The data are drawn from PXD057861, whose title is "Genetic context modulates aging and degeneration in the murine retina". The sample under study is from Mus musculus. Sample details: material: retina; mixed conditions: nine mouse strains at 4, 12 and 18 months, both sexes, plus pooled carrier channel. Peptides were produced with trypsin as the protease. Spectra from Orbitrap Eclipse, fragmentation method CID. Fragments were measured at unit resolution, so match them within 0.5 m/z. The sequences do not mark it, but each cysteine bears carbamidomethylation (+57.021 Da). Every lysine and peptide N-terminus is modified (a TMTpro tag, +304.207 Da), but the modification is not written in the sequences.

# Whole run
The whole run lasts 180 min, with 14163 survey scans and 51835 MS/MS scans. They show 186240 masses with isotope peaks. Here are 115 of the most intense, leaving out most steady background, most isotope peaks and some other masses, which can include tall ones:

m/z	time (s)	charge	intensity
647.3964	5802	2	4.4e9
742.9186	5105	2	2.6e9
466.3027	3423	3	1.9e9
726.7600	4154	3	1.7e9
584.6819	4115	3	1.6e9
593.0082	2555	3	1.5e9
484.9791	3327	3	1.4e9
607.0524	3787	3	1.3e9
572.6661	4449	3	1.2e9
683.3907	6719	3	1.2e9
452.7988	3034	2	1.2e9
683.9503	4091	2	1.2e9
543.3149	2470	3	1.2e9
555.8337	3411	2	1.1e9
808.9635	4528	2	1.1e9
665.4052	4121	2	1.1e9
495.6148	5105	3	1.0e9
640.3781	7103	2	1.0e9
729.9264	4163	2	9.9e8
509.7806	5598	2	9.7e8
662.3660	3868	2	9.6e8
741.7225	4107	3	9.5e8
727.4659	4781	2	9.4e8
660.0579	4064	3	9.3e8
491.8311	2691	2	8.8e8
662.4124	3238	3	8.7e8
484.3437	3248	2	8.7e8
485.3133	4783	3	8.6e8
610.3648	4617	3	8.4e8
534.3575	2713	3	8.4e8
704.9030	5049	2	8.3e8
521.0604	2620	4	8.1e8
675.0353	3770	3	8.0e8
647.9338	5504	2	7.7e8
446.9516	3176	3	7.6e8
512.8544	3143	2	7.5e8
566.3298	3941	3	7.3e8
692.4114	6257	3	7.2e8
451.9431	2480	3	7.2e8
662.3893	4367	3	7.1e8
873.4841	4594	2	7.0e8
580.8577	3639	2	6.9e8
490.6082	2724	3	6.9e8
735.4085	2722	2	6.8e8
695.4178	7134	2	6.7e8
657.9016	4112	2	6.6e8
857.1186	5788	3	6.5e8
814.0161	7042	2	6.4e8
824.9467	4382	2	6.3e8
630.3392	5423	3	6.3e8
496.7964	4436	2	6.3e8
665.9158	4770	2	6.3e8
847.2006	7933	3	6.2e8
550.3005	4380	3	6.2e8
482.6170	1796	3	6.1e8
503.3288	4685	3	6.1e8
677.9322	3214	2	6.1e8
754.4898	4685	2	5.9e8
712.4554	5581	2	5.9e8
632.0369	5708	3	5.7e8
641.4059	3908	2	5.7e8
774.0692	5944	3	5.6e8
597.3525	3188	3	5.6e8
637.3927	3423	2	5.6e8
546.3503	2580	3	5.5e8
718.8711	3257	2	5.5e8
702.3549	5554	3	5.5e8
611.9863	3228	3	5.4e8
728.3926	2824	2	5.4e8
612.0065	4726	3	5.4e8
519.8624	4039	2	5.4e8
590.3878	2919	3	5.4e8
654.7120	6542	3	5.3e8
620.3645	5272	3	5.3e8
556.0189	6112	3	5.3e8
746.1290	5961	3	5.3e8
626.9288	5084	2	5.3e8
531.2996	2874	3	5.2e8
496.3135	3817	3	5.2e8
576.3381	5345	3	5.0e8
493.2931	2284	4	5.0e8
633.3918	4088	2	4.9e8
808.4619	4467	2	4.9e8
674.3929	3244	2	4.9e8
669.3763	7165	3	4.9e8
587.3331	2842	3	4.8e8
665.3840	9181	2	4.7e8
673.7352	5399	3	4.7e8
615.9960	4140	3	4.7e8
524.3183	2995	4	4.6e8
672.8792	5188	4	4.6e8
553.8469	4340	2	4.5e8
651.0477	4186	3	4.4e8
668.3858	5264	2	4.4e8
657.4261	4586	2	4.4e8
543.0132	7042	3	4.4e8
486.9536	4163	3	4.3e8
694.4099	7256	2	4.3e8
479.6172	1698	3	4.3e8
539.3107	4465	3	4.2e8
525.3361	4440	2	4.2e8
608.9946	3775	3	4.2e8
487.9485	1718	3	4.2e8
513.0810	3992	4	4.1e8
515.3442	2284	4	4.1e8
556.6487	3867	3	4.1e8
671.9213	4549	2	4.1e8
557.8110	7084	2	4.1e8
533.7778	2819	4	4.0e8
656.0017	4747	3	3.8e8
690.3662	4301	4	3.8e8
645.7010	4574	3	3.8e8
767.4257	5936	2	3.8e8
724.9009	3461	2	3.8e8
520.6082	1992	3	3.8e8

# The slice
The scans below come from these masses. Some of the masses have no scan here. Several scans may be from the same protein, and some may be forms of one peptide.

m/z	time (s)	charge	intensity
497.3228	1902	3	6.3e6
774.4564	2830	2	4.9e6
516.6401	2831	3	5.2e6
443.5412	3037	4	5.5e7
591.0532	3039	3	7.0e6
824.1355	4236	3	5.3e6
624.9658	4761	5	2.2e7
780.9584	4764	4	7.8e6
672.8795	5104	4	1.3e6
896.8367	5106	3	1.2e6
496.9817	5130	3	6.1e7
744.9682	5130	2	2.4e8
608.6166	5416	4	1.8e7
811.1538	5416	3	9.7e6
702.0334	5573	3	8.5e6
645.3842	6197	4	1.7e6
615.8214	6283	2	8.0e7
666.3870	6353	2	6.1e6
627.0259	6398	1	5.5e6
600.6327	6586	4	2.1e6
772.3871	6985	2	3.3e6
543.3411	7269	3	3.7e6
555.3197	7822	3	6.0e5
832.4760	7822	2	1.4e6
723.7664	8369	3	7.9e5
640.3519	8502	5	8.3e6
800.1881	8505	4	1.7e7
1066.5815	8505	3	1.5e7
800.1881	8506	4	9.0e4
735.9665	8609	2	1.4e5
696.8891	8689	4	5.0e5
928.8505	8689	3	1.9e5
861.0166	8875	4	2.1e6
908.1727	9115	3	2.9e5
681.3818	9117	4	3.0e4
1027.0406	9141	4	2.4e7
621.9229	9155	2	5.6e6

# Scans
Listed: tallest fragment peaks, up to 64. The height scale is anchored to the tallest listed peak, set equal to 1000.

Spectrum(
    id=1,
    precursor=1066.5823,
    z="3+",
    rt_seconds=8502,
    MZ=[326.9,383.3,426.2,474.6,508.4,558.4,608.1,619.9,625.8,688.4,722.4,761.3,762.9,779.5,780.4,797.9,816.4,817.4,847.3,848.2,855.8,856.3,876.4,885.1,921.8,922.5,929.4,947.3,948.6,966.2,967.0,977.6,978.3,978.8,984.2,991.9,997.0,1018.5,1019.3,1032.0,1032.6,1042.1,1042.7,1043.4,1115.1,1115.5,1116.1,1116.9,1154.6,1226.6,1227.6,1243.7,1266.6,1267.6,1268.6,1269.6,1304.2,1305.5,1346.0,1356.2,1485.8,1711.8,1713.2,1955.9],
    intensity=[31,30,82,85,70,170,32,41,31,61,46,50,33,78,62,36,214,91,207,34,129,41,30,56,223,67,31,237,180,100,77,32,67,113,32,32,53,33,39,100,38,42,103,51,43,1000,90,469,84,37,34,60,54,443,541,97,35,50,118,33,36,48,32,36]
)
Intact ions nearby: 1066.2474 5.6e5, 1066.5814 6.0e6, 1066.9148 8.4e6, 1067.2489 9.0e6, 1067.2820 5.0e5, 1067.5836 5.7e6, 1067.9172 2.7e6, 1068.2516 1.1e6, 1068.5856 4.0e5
Putative peptide: LLTFPDYLPCSVMLQPAPQDVGK, very strong, 99%
From: S-arrestin (Sag, P20443)
Ions assigned: [(1115.5, "y_8"), (1116.9, "b_17-H2O²⁺"), (1267.6, "b_8"), (947.3, "y_6"), (921.8, "b_13²⁺"), (558.4, "y_8²⁺"), (855.8, "b_12²⁺"), (1346.0, "b_21²⁺"), (966.2, "y_15²⁺"), (474.6, "y_6²⁺"), (1154.6, "b_7"), (426.2, "y_5²⁺"), (779.5, "b_4"), (508.4, "y_2"), (1243.7, "y_9"), (722.4, "y_4"), (1042.1, "b_15²⁺"), (1226.6, "y_9-NH3"), (1227.6, "y_9-NH3 isotope"), (1018.5, "y_7"), (929.4, "y_6-H2O"), (876.4, "b_5")]

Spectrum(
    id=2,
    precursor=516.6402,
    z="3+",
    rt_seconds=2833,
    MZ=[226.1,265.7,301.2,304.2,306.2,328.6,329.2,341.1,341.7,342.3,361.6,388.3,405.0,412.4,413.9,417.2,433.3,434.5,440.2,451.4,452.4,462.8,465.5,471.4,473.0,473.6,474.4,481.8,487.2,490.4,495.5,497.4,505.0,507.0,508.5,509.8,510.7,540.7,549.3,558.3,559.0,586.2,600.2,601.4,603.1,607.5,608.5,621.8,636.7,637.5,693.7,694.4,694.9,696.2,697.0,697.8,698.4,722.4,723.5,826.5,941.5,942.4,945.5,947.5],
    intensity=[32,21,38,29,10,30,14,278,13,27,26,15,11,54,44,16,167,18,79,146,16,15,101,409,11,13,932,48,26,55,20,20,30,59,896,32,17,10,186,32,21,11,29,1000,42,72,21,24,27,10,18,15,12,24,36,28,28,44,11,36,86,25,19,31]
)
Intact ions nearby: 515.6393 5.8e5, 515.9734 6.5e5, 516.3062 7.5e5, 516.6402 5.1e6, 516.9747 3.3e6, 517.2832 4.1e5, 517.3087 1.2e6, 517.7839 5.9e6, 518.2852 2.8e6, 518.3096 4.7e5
Compared with scan 1, this peptide measures about 1649.83 Da lighter. Shared peaks include that scan's y_2, y_4, y_6, y_6²⁺ and y_8²⁺.
Putative peptide: QPAPQDVGK, very strong, 99%
From: S-arrestin (Sag, P20443)
Ions assigned: [(601.4, "b_3"), (474.4, "y_6²⁺"), (508.5, "y_2"), (471.4, "b_6²⁺"), (549.3, "b_8²⁺ or y_8-H2O²⁺"), (433.3, "b_1"), (451.4, "y_1"), (465.5, "y_6-H2O²⁺"), (941.5, "b_6"), (607.5, "y_3"), (490.4, "y_2-H2O"), (722.4, "y_4"), (413.9, "b_5²⁺"), (826.5, "b_5"), (509.8, "y_7²⁺"), (558.3, "y_8²⁺"), (947.5, "y_6"), (304.2, "y_3²⁺"), (698.4, "b_4"), (942.4, "b_6 isotope"), (608.5, "y_3 isotope"), (434.5, "b_1 isotope"), (452.4, "y_1 isotope"), (723.5, "y_4 isotope")]

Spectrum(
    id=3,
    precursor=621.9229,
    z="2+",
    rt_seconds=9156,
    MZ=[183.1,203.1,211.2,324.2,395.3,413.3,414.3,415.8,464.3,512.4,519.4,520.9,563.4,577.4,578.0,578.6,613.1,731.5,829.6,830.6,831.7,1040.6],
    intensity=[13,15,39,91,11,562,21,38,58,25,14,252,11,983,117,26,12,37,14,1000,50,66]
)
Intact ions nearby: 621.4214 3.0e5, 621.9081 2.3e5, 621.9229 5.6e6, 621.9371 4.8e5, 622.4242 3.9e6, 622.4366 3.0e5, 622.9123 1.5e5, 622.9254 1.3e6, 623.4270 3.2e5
Putative peptide: TLVLVPLLA, very strong, 99%
From: S-arrestin (Sag, P20443)
Ions assigned: [(830.6, "b_5"), (413.3, "y_4"), (1040.6, "b_7"), (831.7, "b_5 isotope"), (731.5, "b_4"), (512.4, "y_5"), (414.3, "y_4 isotope"), (203.1, "y_2"), (519.4, "b_2"), (395.3, "y_4-H2O")]

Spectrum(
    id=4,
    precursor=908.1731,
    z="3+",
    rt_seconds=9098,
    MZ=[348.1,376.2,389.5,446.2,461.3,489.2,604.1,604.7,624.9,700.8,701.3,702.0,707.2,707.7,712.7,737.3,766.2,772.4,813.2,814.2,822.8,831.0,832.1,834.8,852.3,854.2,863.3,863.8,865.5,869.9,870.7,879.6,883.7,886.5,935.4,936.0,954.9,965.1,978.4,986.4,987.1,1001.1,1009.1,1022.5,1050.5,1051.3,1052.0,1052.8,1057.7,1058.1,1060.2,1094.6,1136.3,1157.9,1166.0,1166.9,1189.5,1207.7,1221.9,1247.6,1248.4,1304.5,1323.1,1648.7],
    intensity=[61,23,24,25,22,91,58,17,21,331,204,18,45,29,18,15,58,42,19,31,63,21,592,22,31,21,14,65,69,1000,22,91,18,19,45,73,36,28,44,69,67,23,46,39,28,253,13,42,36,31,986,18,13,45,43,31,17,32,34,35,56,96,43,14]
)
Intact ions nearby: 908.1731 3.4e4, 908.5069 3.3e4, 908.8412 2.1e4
Putative peptide: KLGDNTYPFLLTFPDYLP, very strong, 99%
From: S-arrestin (Sag, P20443)
Ions assigned: [(1060.2, "b_13²⁺"), (700.8, "b_7²⁺"), (1051.3, "b_13-H2O²⁺"), (1304.5, "b_17²⁺"), (489.2, "y_4-H2O"), (879.6, "b_10²⁺ or a_3"), (936.0, "b_11²⁺"), (1022.5, "b_4"), (1247.6, "b_16²⁺"), (1207.7, "y_10-H2O"), (852.3, "y_7")]

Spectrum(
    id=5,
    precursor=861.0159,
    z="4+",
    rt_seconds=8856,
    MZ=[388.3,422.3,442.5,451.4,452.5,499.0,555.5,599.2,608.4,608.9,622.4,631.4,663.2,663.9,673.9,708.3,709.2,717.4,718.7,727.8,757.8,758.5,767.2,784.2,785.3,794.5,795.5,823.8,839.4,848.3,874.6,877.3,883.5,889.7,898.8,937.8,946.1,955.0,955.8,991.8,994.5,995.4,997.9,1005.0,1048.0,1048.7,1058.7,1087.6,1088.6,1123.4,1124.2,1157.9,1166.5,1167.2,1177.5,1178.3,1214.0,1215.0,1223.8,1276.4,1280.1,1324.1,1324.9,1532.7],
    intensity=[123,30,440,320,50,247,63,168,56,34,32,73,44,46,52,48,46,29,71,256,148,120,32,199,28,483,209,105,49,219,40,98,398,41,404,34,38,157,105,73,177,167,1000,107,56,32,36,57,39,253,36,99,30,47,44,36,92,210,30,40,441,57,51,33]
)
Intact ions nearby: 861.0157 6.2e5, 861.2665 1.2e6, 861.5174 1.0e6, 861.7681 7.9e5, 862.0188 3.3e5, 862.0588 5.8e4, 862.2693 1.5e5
Putative peptide: VQVYPPVGAMSVLTQLQESLLKK, very strong, 99%
From: S-arrestin (Sag, P20443)
Ions assigned: [(794.5, "b_4"), (1280.1, "b_21²⁺"), (442.5, "y_2²⁺"), (898.8, "y_10²⁺"), (883.5, "y_2 or y_19³⁺"), (451.4, "y_1"), (727.8, "y_7²⁺"), (1123.4, "b_18²⁺"), (499.0, "y_3²⁺"), (848.3, "y_9²⁺"), (795.5, "b_4 isotope"), (784.2, "y_8²⁺"), (994.5, "b_16²⁺"), (599.2, "y_5²⁺"), (955.0, "y_11²⁺"), (757.8, "b_12-H2O²⁺"), (1005.0, "y_12²⁺"), (823.8, "b_13²⁺"), (1157.9, "b_19-H2O²⁺"), (631.4, "b_3"), (555.5, "y_4²⁺"), (1087.6, "b_7"), (452.5, "y_1 isotope"), (708.3, "b_11-H2O²⁺"), (1088.6, "b_7 isotope"), (946.1, "y_11-H2O²⁺"), (1058.7, "b_17²⁺"), (1532.7, "b_12"), (1166.5, "b_19²⁺"), (717.4, "b_11²⁺")]

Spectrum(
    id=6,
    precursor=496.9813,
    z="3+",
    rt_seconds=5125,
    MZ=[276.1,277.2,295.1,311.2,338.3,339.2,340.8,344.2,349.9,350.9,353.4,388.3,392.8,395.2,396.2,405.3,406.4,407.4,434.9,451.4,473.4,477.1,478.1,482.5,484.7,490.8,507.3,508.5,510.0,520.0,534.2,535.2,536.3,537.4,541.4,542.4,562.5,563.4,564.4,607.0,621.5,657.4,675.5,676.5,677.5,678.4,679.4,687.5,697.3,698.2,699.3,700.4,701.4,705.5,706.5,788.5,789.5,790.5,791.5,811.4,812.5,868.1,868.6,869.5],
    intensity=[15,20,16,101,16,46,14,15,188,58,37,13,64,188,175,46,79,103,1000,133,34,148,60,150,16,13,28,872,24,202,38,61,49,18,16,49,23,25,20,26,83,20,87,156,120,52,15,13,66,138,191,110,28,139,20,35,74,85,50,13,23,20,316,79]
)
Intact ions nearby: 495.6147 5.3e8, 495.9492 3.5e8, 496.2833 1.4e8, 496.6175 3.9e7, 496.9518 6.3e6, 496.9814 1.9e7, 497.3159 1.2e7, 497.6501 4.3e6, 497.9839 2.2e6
Putative peptide: SVTIYLGK, strong, 95%
From: S-arrestin (Sag, P20443)
Ions assigned: [(434.9, "b_5²⁺"), (508.5, "y_2"), (868.6, "b_5"), (520.0, "b_7²⁺"), (482.5, "b_6-H2O²⁺"), (705.5, "b_4"), (451.4, "y_1"), (311.2, "y_3²⁺"), (621.5, "y_3"), (869.5, "b_5 isotope"), (392.8, "y_4²⁺"), (353.4, "b_4²⁺"), (473.4, "b_2-H2O"), (706.5, "b_4 isotope")]

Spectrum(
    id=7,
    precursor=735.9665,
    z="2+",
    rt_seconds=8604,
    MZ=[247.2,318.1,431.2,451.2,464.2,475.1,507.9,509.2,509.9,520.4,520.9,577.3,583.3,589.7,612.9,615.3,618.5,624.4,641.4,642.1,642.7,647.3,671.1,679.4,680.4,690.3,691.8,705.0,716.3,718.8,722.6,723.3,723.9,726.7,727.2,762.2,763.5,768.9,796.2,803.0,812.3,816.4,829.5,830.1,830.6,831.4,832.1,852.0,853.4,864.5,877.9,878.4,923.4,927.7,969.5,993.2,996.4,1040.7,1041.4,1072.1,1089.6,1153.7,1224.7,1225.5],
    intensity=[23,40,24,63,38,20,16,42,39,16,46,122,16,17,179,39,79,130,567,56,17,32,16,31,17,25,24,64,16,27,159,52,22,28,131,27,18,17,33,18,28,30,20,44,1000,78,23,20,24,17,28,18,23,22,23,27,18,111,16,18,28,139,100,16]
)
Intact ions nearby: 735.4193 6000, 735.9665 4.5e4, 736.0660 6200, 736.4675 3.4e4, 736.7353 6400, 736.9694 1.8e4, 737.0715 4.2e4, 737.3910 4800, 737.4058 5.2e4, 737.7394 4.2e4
Against scan 3, the neutral mass is about 228.09 Da heavier. Recurring here: that scan's b_5 and b_7. Shifted by that mass: scan 3's y_2 to 431.2 (y_4 here), y_4 to 641.4 (y_6 here).
Putative peptide: TLVLVPLLANN, very strong, 99%
From: S-arrestin (Sag, P20443)
Ions assigned: [(830.6, "b_5"), (641.4, "y_6"), (722.6, "y_7-H2O"), (1153.7, "b_8"), (727.2, "parent-H2O²⁺"), (624.4, "y_6-NH3"), (1040.7, "b_7"), (1224.7, "b_9"), (618.5, "b_3"), (318.1, "y_3"), (431.2, "y_4"), (247.2, "y_2"), (927.7, "b_6"), (1225.5, "b_9 isotope")]

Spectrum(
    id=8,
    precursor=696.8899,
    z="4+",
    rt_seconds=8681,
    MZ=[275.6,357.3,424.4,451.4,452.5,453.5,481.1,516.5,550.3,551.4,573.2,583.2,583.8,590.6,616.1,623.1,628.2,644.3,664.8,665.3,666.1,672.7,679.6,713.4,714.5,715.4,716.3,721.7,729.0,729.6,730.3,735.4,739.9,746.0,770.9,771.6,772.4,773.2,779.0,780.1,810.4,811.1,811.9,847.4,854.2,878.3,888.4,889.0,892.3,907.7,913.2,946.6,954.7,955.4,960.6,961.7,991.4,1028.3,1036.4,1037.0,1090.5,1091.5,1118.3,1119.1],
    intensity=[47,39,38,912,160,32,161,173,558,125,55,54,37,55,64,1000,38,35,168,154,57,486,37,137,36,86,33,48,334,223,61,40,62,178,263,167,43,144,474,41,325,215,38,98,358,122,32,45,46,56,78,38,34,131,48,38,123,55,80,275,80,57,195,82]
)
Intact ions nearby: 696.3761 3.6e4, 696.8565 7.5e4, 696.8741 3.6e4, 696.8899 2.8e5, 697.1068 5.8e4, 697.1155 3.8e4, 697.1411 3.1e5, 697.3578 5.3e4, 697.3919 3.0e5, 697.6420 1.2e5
Putative peptide: VSVEQIANVVLYSSDYYVK, very strong, 99%
From: S-arrestin (Sag, P20443)
Ions assigned: [(623.1, "b_9²⁺"), (451.4, "y_1"), (550.3, "y_2"), (672.7, "b_10²⁺"), (854.2, "b_13²⁺"), (729.0, "b_11²⁺"), (810.4, "b_12²⁺"), (1037.0, "b_16²⁺"), (770.9, "y_10²⁺"), (1118.3, "b_17²⁺"), (516.5, "b_7²⁺"), (664.8, "y_8²⁺"), (452.5, "y_1 isotope"), (713.4, "y_3"), (955.4, "b_15²⁺"), (551.4, "y_2 isotope"), (991.4, "y_5"), (847.4, "b_5"), (913.2, "y_13²⁺"), (960.6, "b_6"), (275.6, "y_2²⁺"), (357.3, "y_3²⁺"), (961.7, "b_6 isotope"), (714.5, "y_3 isotope")]

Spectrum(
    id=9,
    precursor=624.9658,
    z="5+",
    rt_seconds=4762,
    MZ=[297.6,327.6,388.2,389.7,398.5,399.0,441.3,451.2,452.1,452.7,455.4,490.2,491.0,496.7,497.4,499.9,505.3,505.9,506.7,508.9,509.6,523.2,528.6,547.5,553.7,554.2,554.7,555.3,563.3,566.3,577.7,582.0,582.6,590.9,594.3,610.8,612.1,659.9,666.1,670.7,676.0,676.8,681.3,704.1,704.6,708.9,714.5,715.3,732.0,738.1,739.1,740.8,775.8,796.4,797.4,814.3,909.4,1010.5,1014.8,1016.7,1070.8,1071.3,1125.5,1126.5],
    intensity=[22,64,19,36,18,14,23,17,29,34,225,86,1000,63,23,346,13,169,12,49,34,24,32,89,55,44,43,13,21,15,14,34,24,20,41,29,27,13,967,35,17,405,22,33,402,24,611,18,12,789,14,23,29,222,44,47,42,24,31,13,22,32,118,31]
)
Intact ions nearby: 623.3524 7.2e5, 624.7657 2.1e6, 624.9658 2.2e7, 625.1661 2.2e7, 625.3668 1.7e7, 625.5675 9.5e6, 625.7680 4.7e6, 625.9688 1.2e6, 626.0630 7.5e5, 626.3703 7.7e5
Putative peptide: AFASDITDPEEDKIPKK, very strong, 99%
From: S-arrestin (Sag, P20443)
Ions assigned: [(491.0, "y_3²⁺"), (666.1, "y_9³⁺"), (738.1, "y_11³⁺"), (676.8, "b_10²⁺"), (704.6, "y_10³⁺"), (455.4, "b_6²⁺"), (796.4, "b_5"), (505.9, "b_7²⁺"), (1125.5, "b_8"), (547.5, "y_4²⁺"), (797.4, "b_5 isotope"), (909.4, "b_6"), (594.3, "b_3"), (1071.3, "b_14²⁺"), (1126.5, "b_8 isotope"), (523.2, "b_2"), (1010.5, "b_7"), (740.8, "b_11²⁺"), (681.3, "b_4"), (563.3, "b_8²⁺")]

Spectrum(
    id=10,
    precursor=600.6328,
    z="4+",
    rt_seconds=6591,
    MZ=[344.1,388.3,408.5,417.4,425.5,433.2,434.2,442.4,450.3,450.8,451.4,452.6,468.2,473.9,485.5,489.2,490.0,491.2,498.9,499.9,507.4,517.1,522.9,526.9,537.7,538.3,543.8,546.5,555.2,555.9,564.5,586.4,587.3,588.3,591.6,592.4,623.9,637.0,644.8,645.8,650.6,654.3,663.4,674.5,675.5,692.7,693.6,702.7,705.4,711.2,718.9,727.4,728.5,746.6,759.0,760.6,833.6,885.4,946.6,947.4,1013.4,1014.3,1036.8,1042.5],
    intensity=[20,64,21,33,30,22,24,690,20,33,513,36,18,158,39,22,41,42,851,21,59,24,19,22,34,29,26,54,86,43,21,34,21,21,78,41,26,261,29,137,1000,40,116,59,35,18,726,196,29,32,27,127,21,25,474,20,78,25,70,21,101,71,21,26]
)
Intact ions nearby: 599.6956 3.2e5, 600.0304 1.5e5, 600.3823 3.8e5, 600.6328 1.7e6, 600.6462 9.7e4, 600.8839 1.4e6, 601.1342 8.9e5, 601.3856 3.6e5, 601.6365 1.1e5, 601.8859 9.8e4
Compared with scan 5, this peptide measures about 1041.53 Da lighter. The peaks in common include that scan's y_1, y_2²⁺, y_3²⁺, y_4²⁺ and y_7²⁺. Moved by the same mass, divided by the ion's charge: scan 5's b_12 to 491.2 (b_2 here), b_16²⁺ to 473.9 (b_6²⁺ here), b_19²⁺ to 645.8 (b_9²⁺ here), b_21²⁺ to 759.0 (b_11²⁺ here).
Putative peptide: SVLTQLQESLLKK, very strong, 99%
From: S-arrestin (Sag, P20443)
Ions assigned: [(498.9, "y_3²⁺"), (693.6, "b_10-H2O²⁺"), (442.4, "y_2²⁺"), (451.4, "y_1"), (759.0, "b_11²⁺"), (637.0, "b_9-H2O²⁺"), (702.7, "b_10²⁺"), (473.9, "b_6²⁺"), (645.8, "b_9²⁺"), (727.4, "y_7²⁺"), (663.4, "y_6²⁺"), (555.2, "y_4²⁺"), (833.6, "b_5"), (946.6, "b_6"), (491.2, "b_2"), (452.6, "y_1 isotope"), (586.4, "b_3-H2O"), (705.4, "b_4"), (947.4, "b_6 isotope")]

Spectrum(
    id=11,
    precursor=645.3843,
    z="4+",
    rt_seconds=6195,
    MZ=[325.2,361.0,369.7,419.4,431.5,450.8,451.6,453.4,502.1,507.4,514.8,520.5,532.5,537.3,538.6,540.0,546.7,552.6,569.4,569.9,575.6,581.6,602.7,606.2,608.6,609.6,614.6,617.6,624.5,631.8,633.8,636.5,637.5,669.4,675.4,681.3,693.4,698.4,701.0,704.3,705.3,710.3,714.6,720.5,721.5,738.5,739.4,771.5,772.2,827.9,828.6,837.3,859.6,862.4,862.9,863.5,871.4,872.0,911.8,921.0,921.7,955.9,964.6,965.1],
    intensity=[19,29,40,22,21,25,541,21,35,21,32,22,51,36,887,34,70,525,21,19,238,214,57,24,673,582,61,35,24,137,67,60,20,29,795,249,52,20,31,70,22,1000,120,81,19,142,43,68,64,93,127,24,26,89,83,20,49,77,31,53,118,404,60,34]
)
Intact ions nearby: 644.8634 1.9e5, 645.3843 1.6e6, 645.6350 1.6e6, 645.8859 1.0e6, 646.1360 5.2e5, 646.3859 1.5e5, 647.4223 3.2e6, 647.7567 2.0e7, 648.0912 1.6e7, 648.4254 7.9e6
Putative peptide: FMSDKPLNLSVSLSK, very strong, 99%
From: S-arrestin (Sag, P20443)
Ions assigned: [(538.6, "y_2"), (451.6, "y_1"), (738.5, "y_4"), (714.6, "b_7²⁺"), (827.9, "b_9²⁺"), (862.9, "b_10-H2O²⁺"), (720.5, "y_4-H2O"), (739.4, "y_4 isotope"), (520.5, "y_2-H2O"), (721.5, "y_4-H2O isotope")]

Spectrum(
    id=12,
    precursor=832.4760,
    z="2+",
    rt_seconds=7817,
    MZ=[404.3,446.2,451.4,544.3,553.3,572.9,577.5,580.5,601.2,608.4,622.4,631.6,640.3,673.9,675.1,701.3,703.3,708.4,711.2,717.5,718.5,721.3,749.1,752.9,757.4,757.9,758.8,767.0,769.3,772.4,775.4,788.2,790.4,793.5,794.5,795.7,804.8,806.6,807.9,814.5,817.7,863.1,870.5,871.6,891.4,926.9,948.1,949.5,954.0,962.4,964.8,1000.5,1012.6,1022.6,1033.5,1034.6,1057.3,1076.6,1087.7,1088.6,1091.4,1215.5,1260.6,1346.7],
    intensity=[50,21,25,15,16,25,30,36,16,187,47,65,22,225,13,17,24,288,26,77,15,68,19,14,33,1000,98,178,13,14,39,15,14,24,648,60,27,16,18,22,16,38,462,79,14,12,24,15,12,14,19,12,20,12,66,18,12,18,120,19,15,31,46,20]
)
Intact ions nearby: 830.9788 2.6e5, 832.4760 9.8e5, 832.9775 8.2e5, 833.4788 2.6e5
Putative peptide: VQVYPPVGAMSVL, very strong, 99%
From: S-arrestin (Sag, P20443)
Ions assigned: [(794.5, "b_4"), (870.5, "y_9"), (1087.7, "b_7"), (871.6, "y_9 isotope"), (1033.5, "y_10"), (404.3, "b_1"), (1260.6, "y_12"), (1088.6, "b_7 isotope"), (1034.6, "y_10 isotope")]

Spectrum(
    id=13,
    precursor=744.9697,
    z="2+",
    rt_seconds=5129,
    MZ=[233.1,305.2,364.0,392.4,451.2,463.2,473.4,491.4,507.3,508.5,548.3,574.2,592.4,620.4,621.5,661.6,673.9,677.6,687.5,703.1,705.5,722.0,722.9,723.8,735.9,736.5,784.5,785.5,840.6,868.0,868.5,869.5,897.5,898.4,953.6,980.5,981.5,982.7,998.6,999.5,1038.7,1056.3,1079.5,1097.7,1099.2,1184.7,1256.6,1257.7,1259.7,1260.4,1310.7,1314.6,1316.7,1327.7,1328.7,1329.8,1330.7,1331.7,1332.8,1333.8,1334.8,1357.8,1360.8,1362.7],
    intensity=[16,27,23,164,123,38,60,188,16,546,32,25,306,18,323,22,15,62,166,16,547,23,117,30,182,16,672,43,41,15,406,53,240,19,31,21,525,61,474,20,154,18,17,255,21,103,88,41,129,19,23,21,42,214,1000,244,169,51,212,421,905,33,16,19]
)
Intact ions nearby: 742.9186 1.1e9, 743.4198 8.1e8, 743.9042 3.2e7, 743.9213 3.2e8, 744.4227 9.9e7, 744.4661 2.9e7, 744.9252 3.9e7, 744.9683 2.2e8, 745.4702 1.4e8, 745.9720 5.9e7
The same neutral mass as scan 6, at another charge and at about the same time. The peaks in common include that scan's b_4, b_5, y_1, y_2 and y_3.
Putative peptide: SVTIYLGK, very strong, 99%
From: S-arrestin (Sag, P20443)
Ions assigned: [(784.5, "y_4"), (705.5, "b_4"), (508.5, "y_2"), (981.5, "b_6"), (998.6, "y_6"), (868.5, "b_5"), (621.5, "y_3"), (592.4, "b_3"), (1097.7, "y_7"), (897.5, "y_5"), (491.4, "b_2"), (735.9, "parent-H2O²⁺"), (687.5, "b_4-H2O"), (392.4, "b_1"), (1038.7, "b_7"), (451.2, "y_1"), (677.6, "a_4"), (982.7, "b_6 isotope"), (473.4, "b_2-H2O"), (869.5, "b_5 isotope"), (785.5, "y_4 isotope"), (840.6, "a_5"), (953.6, "a_6"), (574.2, "b_3-H2O"), (999.5, "y_6 isotope"), (898.4, "y_5 isotope")]

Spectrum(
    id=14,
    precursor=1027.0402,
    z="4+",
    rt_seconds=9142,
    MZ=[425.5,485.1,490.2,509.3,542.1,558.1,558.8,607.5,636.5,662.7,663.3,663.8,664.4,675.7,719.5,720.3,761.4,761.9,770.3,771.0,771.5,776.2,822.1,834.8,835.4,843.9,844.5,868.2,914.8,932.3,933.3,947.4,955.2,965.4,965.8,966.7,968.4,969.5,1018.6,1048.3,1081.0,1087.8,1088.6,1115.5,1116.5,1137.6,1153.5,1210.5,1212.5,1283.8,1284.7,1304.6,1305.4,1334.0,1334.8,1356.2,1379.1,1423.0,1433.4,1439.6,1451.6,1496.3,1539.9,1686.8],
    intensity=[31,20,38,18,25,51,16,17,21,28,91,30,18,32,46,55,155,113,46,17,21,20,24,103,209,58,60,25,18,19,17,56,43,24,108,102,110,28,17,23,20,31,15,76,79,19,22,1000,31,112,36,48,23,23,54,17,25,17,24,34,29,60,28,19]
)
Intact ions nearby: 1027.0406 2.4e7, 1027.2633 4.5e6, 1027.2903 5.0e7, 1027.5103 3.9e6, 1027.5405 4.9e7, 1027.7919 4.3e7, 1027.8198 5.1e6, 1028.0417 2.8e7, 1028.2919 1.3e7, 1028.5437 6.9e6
Compared with scan 1, the neutral mass is about 907.41 Da heavier. Recurring here: scan 1's y_6, y_8 and y_15²⁺. Shifted by that mass: scan 1's b_4 to 1686.8 (b_12 here).
Putative peptide: LGDNTYPFLLTFPDYLPCSVMLQPAPQDVGK, strong, 90%
From: S-arrestin (Sag, P20443)
Ions assigned: [(1210.5, "y_19²⁺"), (761.4, "b_11-H2O²⁺"), (1283.8, "y_20²⁺"), (968.4, "b_6"), (965.8, "y_15²⁺"), (663.3, "b_9²⁺"), (1115.5, "y_8"), (947.4, "y_6"), (490.2, "y_2-H2O"), (1212.5, "b_8"), (969.5, "b_6 isotope"), (1539.9, "b_11"), (1334.0, "y_21²⁺"), (1686.8, "b_12")]

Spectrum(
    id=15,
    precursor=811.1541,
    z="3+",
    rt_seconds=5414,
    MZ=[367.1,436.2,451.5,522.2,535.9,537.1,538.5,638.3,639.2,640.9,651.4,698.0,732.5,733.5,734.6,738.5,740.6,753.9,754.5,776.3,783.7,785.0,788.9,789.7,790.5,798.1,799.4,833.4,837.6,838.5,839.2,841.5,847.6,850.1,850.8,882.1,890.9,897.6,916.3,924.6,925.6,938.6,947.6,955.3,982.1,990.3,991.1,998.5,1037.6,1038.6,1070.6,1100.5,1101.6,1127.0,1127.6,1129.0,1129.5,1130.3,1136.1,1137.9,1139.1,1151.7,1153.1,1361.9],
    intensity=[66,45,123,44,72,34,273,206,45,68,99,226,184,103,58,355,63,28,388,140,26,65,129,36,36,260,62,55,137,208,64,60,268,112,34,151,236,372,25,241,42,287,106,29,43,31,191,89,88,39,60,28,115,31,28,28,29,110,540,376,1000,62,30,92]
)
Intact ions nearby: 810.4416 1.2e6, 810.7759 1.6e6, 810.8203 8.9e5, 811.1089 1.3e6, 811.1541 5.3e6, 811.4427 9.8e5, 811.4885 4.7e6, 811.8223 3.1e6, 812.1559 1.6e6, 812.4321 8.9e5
Relative to scan 11, the neutral mass is about 147.07 Da lighter. Recurring here: that scan's y_1, y_2 and y_4. Shifted by that mass, divided by the ion's charge: scan 11's b_7²⁺ to 640.9 (b_6²⁺ here), b_9²⁺ to 754.5 (b_8²⁺ here).
Putative peptide: MSDKPLNLSVSLSK, very strong, 99%
From: S-arrestin (Sag, P20443)
Ions assigned: [(754.5, "b_8²⁺"), (897.6, "y_11²⁺"), (738.5, "y_4"), (938.6, "b_12-H2O²⁺"), (538.5, "y_2"), (847.6, "b_10²⁺"), (798.1, "b_9²⁺"), (924.6, "y_6"), (890.9, "b_11²⁺"), (698.0, "b_7²⁺"), (838.5, "b_10-H2O²⁺"), (638.3, "b_3"), (991.1, "b_13²⁺"), (882.1, "b_11-H2O²⁺"), (837.6, "y_5"), (788.9, "b_9-H2O²⁺"), (451.5, "y_1"), (947.6, "b_12²⁺"), (651.4, "y_3"), (1361.9, "y_10"), (998.5, "y_13²⁺"), (1037.6, "y_7"), (535.9, "b_4²⁺"), (640.9, "b_6²⁺"), (1151.7, "y_8"), (1070.6, "b_4"), (436.2, "b_1"), (639.2, "b_3 isotope"), (925.6, "y_6 isotope"), (1038.6, "y_7 isotope"), (955.3, "y_12²⁺")]

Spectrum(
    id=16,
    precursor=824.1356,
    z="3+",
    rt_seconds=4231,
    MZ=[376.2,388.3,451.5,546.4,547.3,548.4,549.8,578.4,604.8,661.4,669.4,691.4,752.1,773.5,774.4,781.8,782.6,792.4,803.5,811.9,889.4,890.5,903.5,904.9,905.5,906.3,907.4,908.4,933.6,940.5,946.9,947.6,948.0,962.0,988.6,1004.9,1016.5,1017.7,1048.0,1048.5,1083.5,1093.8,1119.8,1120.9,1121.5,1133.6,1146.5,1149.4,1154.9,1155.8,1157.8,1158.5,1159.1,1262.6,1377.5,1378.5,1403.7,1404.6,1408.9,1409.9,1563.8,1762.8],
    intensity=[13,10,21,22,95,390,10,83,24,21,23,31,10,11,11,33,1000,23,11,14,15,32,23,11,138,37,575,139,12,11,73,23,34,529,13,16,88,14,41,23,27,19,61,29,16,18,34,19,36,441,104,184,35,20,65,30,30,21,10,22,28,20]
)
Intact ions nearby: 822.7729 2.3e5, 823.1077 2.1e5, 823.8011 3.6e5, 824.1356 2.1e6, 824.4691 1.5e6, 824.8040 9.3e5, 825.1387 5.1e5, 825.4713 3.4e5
Putative peptide: ASDITDPEEDKIPK, very strong, 99%
From: S-arrestin (Sag, P20443)
Ions assigned: [(782.6, "y_8²⁺"), (907.4, "b_6"), (962.0, "b_12²⁺"), (548.4, "y_2"), (908.4, "b_6 isotope"), (905.5, "b_11²⁺"), (547.3, "y_4²⁺"), (578.4, "b_3"), (946.9, "y_11²⁺"), (1377.5, "b_10"), (1048.0, "y_13²⁺"), (890.5, "y_10²⁺"), (691.4, "b_4"), (1378.5, "b_10 isotope"), (604.8, "y_5²⁺"), (669.4, "y_6²⁺"), (792.4, "b_5"), (661.4, "y_3"), (451.5, "y_1"), (1262.6, "b_9"), (1093.8, "y_4"), (1133.6, "b_8"), (376.2, "b_1")]

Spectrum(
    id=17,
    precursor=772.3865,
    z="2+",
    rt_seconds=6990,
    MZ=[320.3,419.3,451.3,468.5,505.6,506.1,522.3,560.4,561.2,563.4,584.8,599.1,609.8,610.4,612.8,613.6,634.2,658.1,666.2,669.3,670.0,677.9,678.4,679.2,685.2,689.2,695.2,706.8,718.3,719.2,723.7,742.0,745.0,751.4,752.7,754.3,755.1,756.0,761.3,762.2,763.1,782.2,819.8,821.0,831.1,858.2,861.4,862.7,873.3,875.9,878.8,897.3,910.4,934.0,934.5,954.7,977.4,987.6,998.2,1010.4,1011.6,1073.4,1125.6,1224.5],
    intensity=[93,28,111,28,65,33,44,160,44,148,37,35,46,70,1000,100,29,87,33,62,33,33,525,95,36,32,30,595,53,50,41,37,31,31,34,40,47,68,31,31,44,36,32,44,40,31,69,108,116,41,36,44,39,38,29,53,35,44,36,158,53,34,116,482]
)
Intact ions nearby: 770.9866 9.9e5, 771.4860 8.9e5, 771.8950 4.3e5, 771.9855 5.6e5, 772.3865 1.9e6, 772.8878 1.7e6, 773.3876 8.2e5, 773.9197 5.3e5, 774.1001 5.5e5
Putative peptide: YGQEDIDVMGL, strong, 90%
From: S-arrestin (Sag, P20443)
Ions assigned: [(1224.5, "b_8"), (1010.4, "b_6"), (873.3, "y_8-H2O"), (1125.6, "b_7"), (320.3, "y_3"), (1011.6, "b_6 isotope"), (897.3, "b_5"), (754.3, "a_4"), (782.2, "b_4"), (762.2, "y_7"), (419.3, "y_4")]

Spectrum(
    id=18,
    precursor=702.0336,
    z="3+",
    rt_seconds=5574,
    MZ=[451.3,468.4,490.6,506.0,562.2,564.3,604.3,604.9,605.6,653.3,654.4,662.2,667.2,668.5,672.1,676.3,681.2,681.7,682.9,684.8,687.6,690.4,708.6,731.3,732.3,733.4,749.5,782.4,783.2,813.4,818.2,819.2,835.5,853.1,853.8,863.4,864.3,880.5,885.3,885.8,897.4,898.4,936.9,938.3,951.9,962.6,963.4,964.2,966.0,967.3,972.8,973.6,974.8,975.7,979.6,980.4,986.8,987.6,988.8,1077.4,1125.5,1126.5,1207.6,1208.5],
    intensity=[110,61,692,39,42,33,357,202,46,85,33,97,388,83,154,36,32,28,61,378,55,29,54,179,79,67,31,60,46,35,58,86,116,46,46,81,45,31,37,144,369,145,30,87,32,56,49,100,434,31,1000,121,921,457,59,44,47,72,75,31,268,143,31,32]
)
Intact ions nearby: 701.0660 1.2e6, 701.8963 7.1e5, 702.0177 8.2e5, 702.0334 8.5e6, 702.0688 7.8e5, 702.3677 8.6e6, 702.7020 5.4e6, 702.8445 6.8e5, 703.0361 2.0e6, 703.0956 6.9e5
Against scan 17, this peptide measures about 560.32 Da heavier. The peaks in common include that scan's b_4, b_5 and b_7. Shifted by that mass: scan 17's y_4 to 979.6 (y_8 here).
Putative peptide: YGQEDIDVMGLTFRR, very strong, 99%
From: S-arrestin (Sag, P20443)
Ions assigned: [(490.6, "y_8²⁺"), (966.0, "b_14²⁺"), (897.4, "b_5"), (604.3, "y_10²⁺"), (1125.5, "b_7"), (731.3, "y_6-H2O"), (898.4, "b_5 isotope"), (1126.5, "b_7 isotope"), (662.2, "y_11²⁺"), (819.2, "y_14²⁺"), (653.3, "b_3"), (863.4, "y_7-NH3"), (732.3, "y_6-H2O isotope"), (468.4, "b_1"), (782.4, "b_4"), (979.6, "y_8"), (864.3, "y_7-NH3 isotope"), (980.4, "y_8 isotope"), (562.2, "y_4-NH3"), (654.4, "b_3 isotope"), (749.5, "y_6"), (1207.6, "y_10")]

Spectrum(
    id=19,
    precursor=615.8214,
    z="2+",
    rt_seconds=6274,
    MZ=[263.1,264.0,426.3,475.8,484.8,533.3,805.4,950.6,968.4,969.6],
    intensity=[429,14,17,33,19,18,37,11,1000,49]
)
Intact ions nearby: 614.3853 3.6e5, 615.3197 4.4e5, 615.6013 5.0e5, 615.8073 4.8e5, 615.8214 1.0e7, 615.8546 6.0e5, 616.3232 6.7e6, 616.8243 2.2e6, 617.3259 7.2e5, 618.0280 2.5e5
Putative peptide: LGDNTYPF, strong, 90%
From: S-arrestin (Sag, P20443)
Ions assigned: [(968.4, "b_6"), (263.1, "y_2"), (969.6, "b_6 isotope"), (805.4, "b_5"), (426.3, "y_3"), (950.6, "b_6-H2O")]

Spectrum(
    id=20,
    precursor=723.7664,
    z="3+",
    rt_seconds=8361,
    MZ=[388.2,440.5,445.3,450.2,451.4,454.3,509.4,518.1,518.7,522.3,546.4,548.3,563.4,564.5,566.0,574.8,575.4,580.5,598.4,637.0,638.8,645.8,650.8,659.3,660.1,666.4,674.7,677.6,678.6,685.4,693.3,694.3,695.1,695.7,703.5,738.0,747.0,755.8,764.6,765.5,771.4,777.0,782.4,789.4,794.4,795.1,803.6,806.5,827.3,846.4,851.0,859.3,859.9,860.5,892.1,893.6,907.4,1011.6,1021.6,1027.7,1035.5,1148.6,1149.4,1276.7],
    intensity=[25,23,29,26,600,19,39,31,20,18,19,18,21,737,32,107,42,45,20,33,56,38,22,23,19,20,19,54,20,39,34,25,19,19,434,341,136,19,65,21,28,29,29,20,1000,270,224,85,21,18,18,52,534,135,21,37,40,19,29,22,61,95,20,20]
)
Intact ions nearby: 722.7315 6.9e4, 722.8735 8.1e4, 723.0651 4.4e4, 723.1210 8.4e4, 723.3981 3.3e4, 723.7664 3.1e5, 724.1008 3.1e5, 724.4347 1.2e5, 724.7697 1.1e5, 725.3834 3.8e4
Putative peptide: AMSVLTQLQESLLK, very strong, 99%
From: S-arrestin (Sag, P20443)
Ions assigned: [(794.4, "b_12-H2O²⁺"), (564.5, "y_2"), (451.4, "y_1"), (859.9, "b_13²⁺"), (703.5, "b_10²⁺"), (738.0, "b_11-H2O²⁺"), (803.6, "b_12²⁺"), (747.0, "b_11²⁺"), (574.8, "b_8²⁺"), (1148.6, "b_8"), (806.5, "b_5"), (764.6, "y_4"), (1035.5, "b_7"), (677.6, "y_3"), (907.4, "b_6"), (893.6, "y_5"), (693.3, "b_4"), (1021.6, "y_6"), (765.5, "y_4 isotope"), (1149.4, "b_8 isotope"), (678.6, "y_3 isotope"), (1276.7, "b_9")]

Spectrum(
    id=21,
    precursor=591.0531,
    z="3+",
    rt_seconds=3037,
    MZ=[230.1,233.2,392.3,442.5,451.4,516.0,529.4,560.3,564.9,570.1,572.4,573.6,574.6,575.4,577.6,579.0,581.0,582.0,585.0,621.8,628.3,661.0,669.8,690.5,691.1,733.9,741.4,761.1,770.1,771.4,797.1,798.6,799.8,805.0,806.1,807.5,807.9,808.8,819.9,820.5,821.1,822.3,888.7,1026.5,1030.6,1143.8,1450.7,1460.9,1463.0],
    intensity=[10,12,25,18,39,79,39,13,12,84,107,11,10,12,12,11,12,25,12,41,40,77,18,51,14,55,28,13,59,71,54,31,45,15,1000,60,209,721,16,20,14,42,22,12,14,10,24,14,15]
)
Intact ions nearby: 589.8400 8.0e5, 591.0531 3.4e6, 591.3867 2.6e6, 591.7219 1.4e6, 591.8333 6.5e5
Putative peptide: SHVIFKK, strong, 90%
From: S-arrestin (Sag, P20443)
Ions assigned: [(572.4, "y_4²⁺"), (516.0, "y_3²⁺"), (661.0, "b_6²⁺"), (690.5, "y_6²⁺"), (621.8, "y_5²⁺"), (628.3, "b_3"), (451.4, "y_1"), (529.4, "b_2"), (741.4, "b_4"), (392.3, "b_1"), (888.7, "b_5"), (1143.8, "y_4")]

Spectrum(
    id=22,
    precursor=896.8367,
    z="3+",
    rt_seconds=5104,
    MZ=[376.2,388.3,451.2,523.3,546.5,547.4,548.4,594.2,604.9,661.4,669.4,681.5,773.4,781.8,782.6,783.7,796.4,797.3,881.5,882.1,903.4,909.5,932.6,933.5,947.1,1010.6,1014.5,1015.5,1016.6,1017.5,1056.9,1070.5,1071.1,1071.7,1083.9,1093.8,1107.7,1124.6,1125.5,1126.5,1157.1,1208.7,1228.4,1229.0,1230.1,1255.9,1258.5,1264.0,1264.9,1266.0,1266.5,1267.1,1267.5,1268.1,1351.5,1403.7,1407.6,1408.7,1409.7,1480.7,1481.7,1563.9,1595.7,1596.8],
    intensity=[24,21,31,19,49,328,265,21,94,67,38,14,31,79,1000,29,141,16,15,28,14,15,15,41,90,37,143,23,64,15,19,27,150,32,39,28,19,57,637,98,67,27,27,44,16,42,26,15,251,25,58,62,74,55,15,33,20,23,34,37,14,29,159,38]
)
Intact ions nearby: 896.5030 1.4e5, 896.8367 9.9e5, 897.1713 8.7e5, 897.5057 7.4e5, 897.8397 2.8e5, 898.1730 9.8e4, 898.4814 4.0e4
Against scan 16, the neutral mass is about 218.10 Da heavier. Shared peaks include that scan's y_1, y_3, y_4, y_4²⁺, y_5²⁺, y_6²⁺, y_8²⁺ and y_11²⁺. Moved by the same mass: that scan's b_3 to 796.4 (b_5 here), b_4 to 909.5 (b_6 here), b_5 to 1010.6 (b_7 here), b_6 to 1125.5 (b_8 here), b_9 to 1480.7 (b_11 here).
Putative peptide: AFASDITDPEEDKIPK, very strong, 99%
From: S-arrestin (Sag, P20443)
Ions assigned: [(782.6, "y_8²⁺"), (1125.5, "b_8"), (547.4, "y_4²⁺"), (1595.7, "b_12"), (1071.1, "b_14²⁺"), (1014.5, "b_13²⁺"), (796.4, "b_5"), (1126.5, "b_8 isotope"), (604.9, "y_5²⁺"), (947.1, "y_11²⁺"), (661.4, "y_3"), (1157.1, "y_15²⁺"), (1596.8, "b_12 isotope"), (669.4, "y_6²⁺"), (1480.7, "b_11"), (1010.6, "b_7"), (773.4, "y_8-H2O²⁺"), (451.2, "y_1"), (1563.9, "y_8"), (1093.8, "y_4"), (1208.7, "y_5"), (376.2, "b_1"), (523.3, "b_2"), (797.3, "b_5 isotope"), (909.5, "b_6"), (1481.7, "b_11 isotope")]

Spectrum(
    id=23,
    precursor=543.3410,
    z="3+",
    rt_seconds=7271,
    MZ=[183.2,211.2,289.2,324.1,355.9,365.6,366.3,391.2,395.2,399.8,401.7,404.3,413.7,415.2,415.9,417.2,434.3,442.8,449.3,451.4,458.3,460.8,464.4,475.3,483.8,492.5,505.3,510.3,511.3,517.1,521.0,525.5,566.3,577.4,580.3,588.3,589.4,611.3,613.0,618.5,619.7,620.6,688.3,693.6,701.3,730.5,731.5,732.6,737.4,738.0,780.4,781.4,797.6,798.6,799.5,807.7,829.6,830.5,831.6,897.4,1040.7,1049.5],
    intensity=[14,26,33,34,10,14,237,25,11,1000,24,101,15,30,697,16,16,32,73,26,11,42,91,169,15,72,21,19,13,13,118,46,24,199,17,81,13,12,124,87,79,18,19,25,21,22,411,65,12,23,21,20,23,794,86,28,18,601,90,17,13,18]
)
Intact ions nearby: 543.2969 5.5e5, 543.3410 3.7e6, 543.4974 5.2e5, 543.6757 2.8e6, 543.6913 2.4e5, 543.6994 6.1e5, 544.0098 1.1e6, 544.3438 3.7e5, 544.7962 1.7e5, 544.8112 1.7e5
Relative to scan 7, this peptide measures about 157.08 Da heavier. The peaks in common include that scan's b_3 and b_5. Shifted by that mass: scan 7's y_2 to 404.3 (y_3 here), y_3 to 475.3 (y_4 here), y_4 to 588.3 (y_5 here), y_6 to 798.6 (y_7 here).
Putative peptide: TLVLVPLLAN(+0.98)NR, weak, 60% or TLVLVPLLANN(+0.98)R, very weak, 35%
The site of the modification is ambiguous.
From: S-arrestin (Sag, P20443)
Ions assigned for the first candidate: [(399.8, "y_7²⁺"), (798.6, "y_7"), (415.9, "b_5²⁺"), (830.5, "b_5"), (731.5, "b_4"), (366.3, "b_4²⁺"), (577.4, "b_8²⁺"), (475.3, "y_4"), (613.0, "b_9²⁺"), (521.0, "b_7²⁺"), (404.3, "y_3"), (464.4, "b_6²⁺"), (831.6, "b_5 isotope"), (618.5, "b_3"), (799.5, "y_7 isotope"), (588.3, "y_5"), (449.3, "y_8²⁺"), (732.6, "b_4 isotope"), (289.2, "y_2"), (701.3, "y_6"), (589.4, "y_5 isotope")]

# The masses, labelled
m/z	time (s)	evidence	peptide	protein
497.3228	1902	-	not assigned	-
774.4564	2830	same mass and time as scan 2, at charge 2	QPAPQDVGK	Sag
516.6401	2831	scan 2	QPAPQDVGK	Sag
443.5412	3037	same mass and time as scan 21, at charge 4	SHVIFKK	Sag
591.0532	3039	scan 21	SHVIFKK	Sag
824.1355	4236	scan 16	ASDITDPEEDKIPK	Sag
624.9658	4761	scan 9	AFASDITDPEEDKIPKK	Sag
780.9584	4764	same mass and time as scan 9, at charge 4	AFASDITDPEEDKIPKK	Sag
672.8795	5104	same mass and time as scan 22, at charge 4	AFASDITDPEEDKIPK	Sag
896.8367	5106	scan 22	AFASDITDPEEDKIPK	Sag
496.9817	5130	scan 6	SVTIYLGK	Sag
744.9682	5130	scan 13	SVTIYLGK	Sag
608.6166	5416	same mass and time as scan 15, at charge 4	MSDKPLNLSVSLSK	Sag
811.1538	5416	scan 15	MSDKPLNLSVSLSK	Sag
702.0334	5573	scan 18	YGQEDIDVMGLTFRR	Sag
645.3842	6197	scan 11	FMSDKPLNLSVSLSK	Sag
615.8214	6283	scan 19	LGDNTYPF	Sag
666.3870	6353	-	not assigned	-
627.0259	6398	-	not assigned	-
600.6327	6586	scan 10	SVLTQLQESLLKK	Sag
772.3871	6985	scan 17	YGQEDIDVMGL	Sag
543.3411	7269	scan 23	TLVLVPLLAN(+0.98)NR (site uncertain)	Sag
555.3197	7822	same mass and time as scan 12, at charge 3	VQVYPPVGAMSVL	Sag
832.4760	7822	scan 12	VQVYPPVGAMSVL	Sag
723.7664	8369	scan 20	AMSVLTQLQESLLK	Sag
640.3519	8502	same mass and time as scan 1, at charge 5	LLTFPDYLPCSVMLQPAPQDVGK	Sag
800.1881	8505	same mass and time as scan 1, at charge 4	LLTFPDYLPCSVMLQPAPQDVGK	Sag
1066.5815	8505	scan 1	LLTFPDYLPCSVMLQPAPQDVGK	Sag
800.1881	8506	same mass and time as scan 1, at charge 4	LLTFPDYLPCSVMLQPAPQDVGK	Sag
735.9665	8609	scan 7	TLVLVPLLANN	Sag
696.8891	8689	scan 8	VSVEQIANVVLYSSDYYVK	Sag
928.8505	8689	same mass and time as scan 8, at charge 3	VSVEQIANVVLYSSDYYVK	Sag
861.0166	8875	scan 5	VQVYPPVGAMSVLTQLQESLLKK	Sag
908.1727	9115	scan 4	KLGDNTYPFLLTFPDYLP	Sag
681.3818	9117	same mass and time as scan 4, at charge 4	KLGDNTYPFLLTFPDYLP	Sag
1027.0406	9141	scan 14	LGDNTYPFLLTFPDYLPCSVMLQPAPQDVGK	Sag
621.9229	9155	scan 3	TLVLVPLLA	Sag

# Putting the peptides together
- Scans 1, 2, 3, 4, 5, 6, 7, 8, 9, 10, 11, 12, 13, 14, 15, 16, 17, 18, 19, 20, 21, 22 and 23: 22 peptides of S-arrestin (Sag, P20443). These scans cover residues 10-16, 22-29, 68-82, 89-142, 152-168, 198-212, 240-258 and 278-289 of its 403 residues.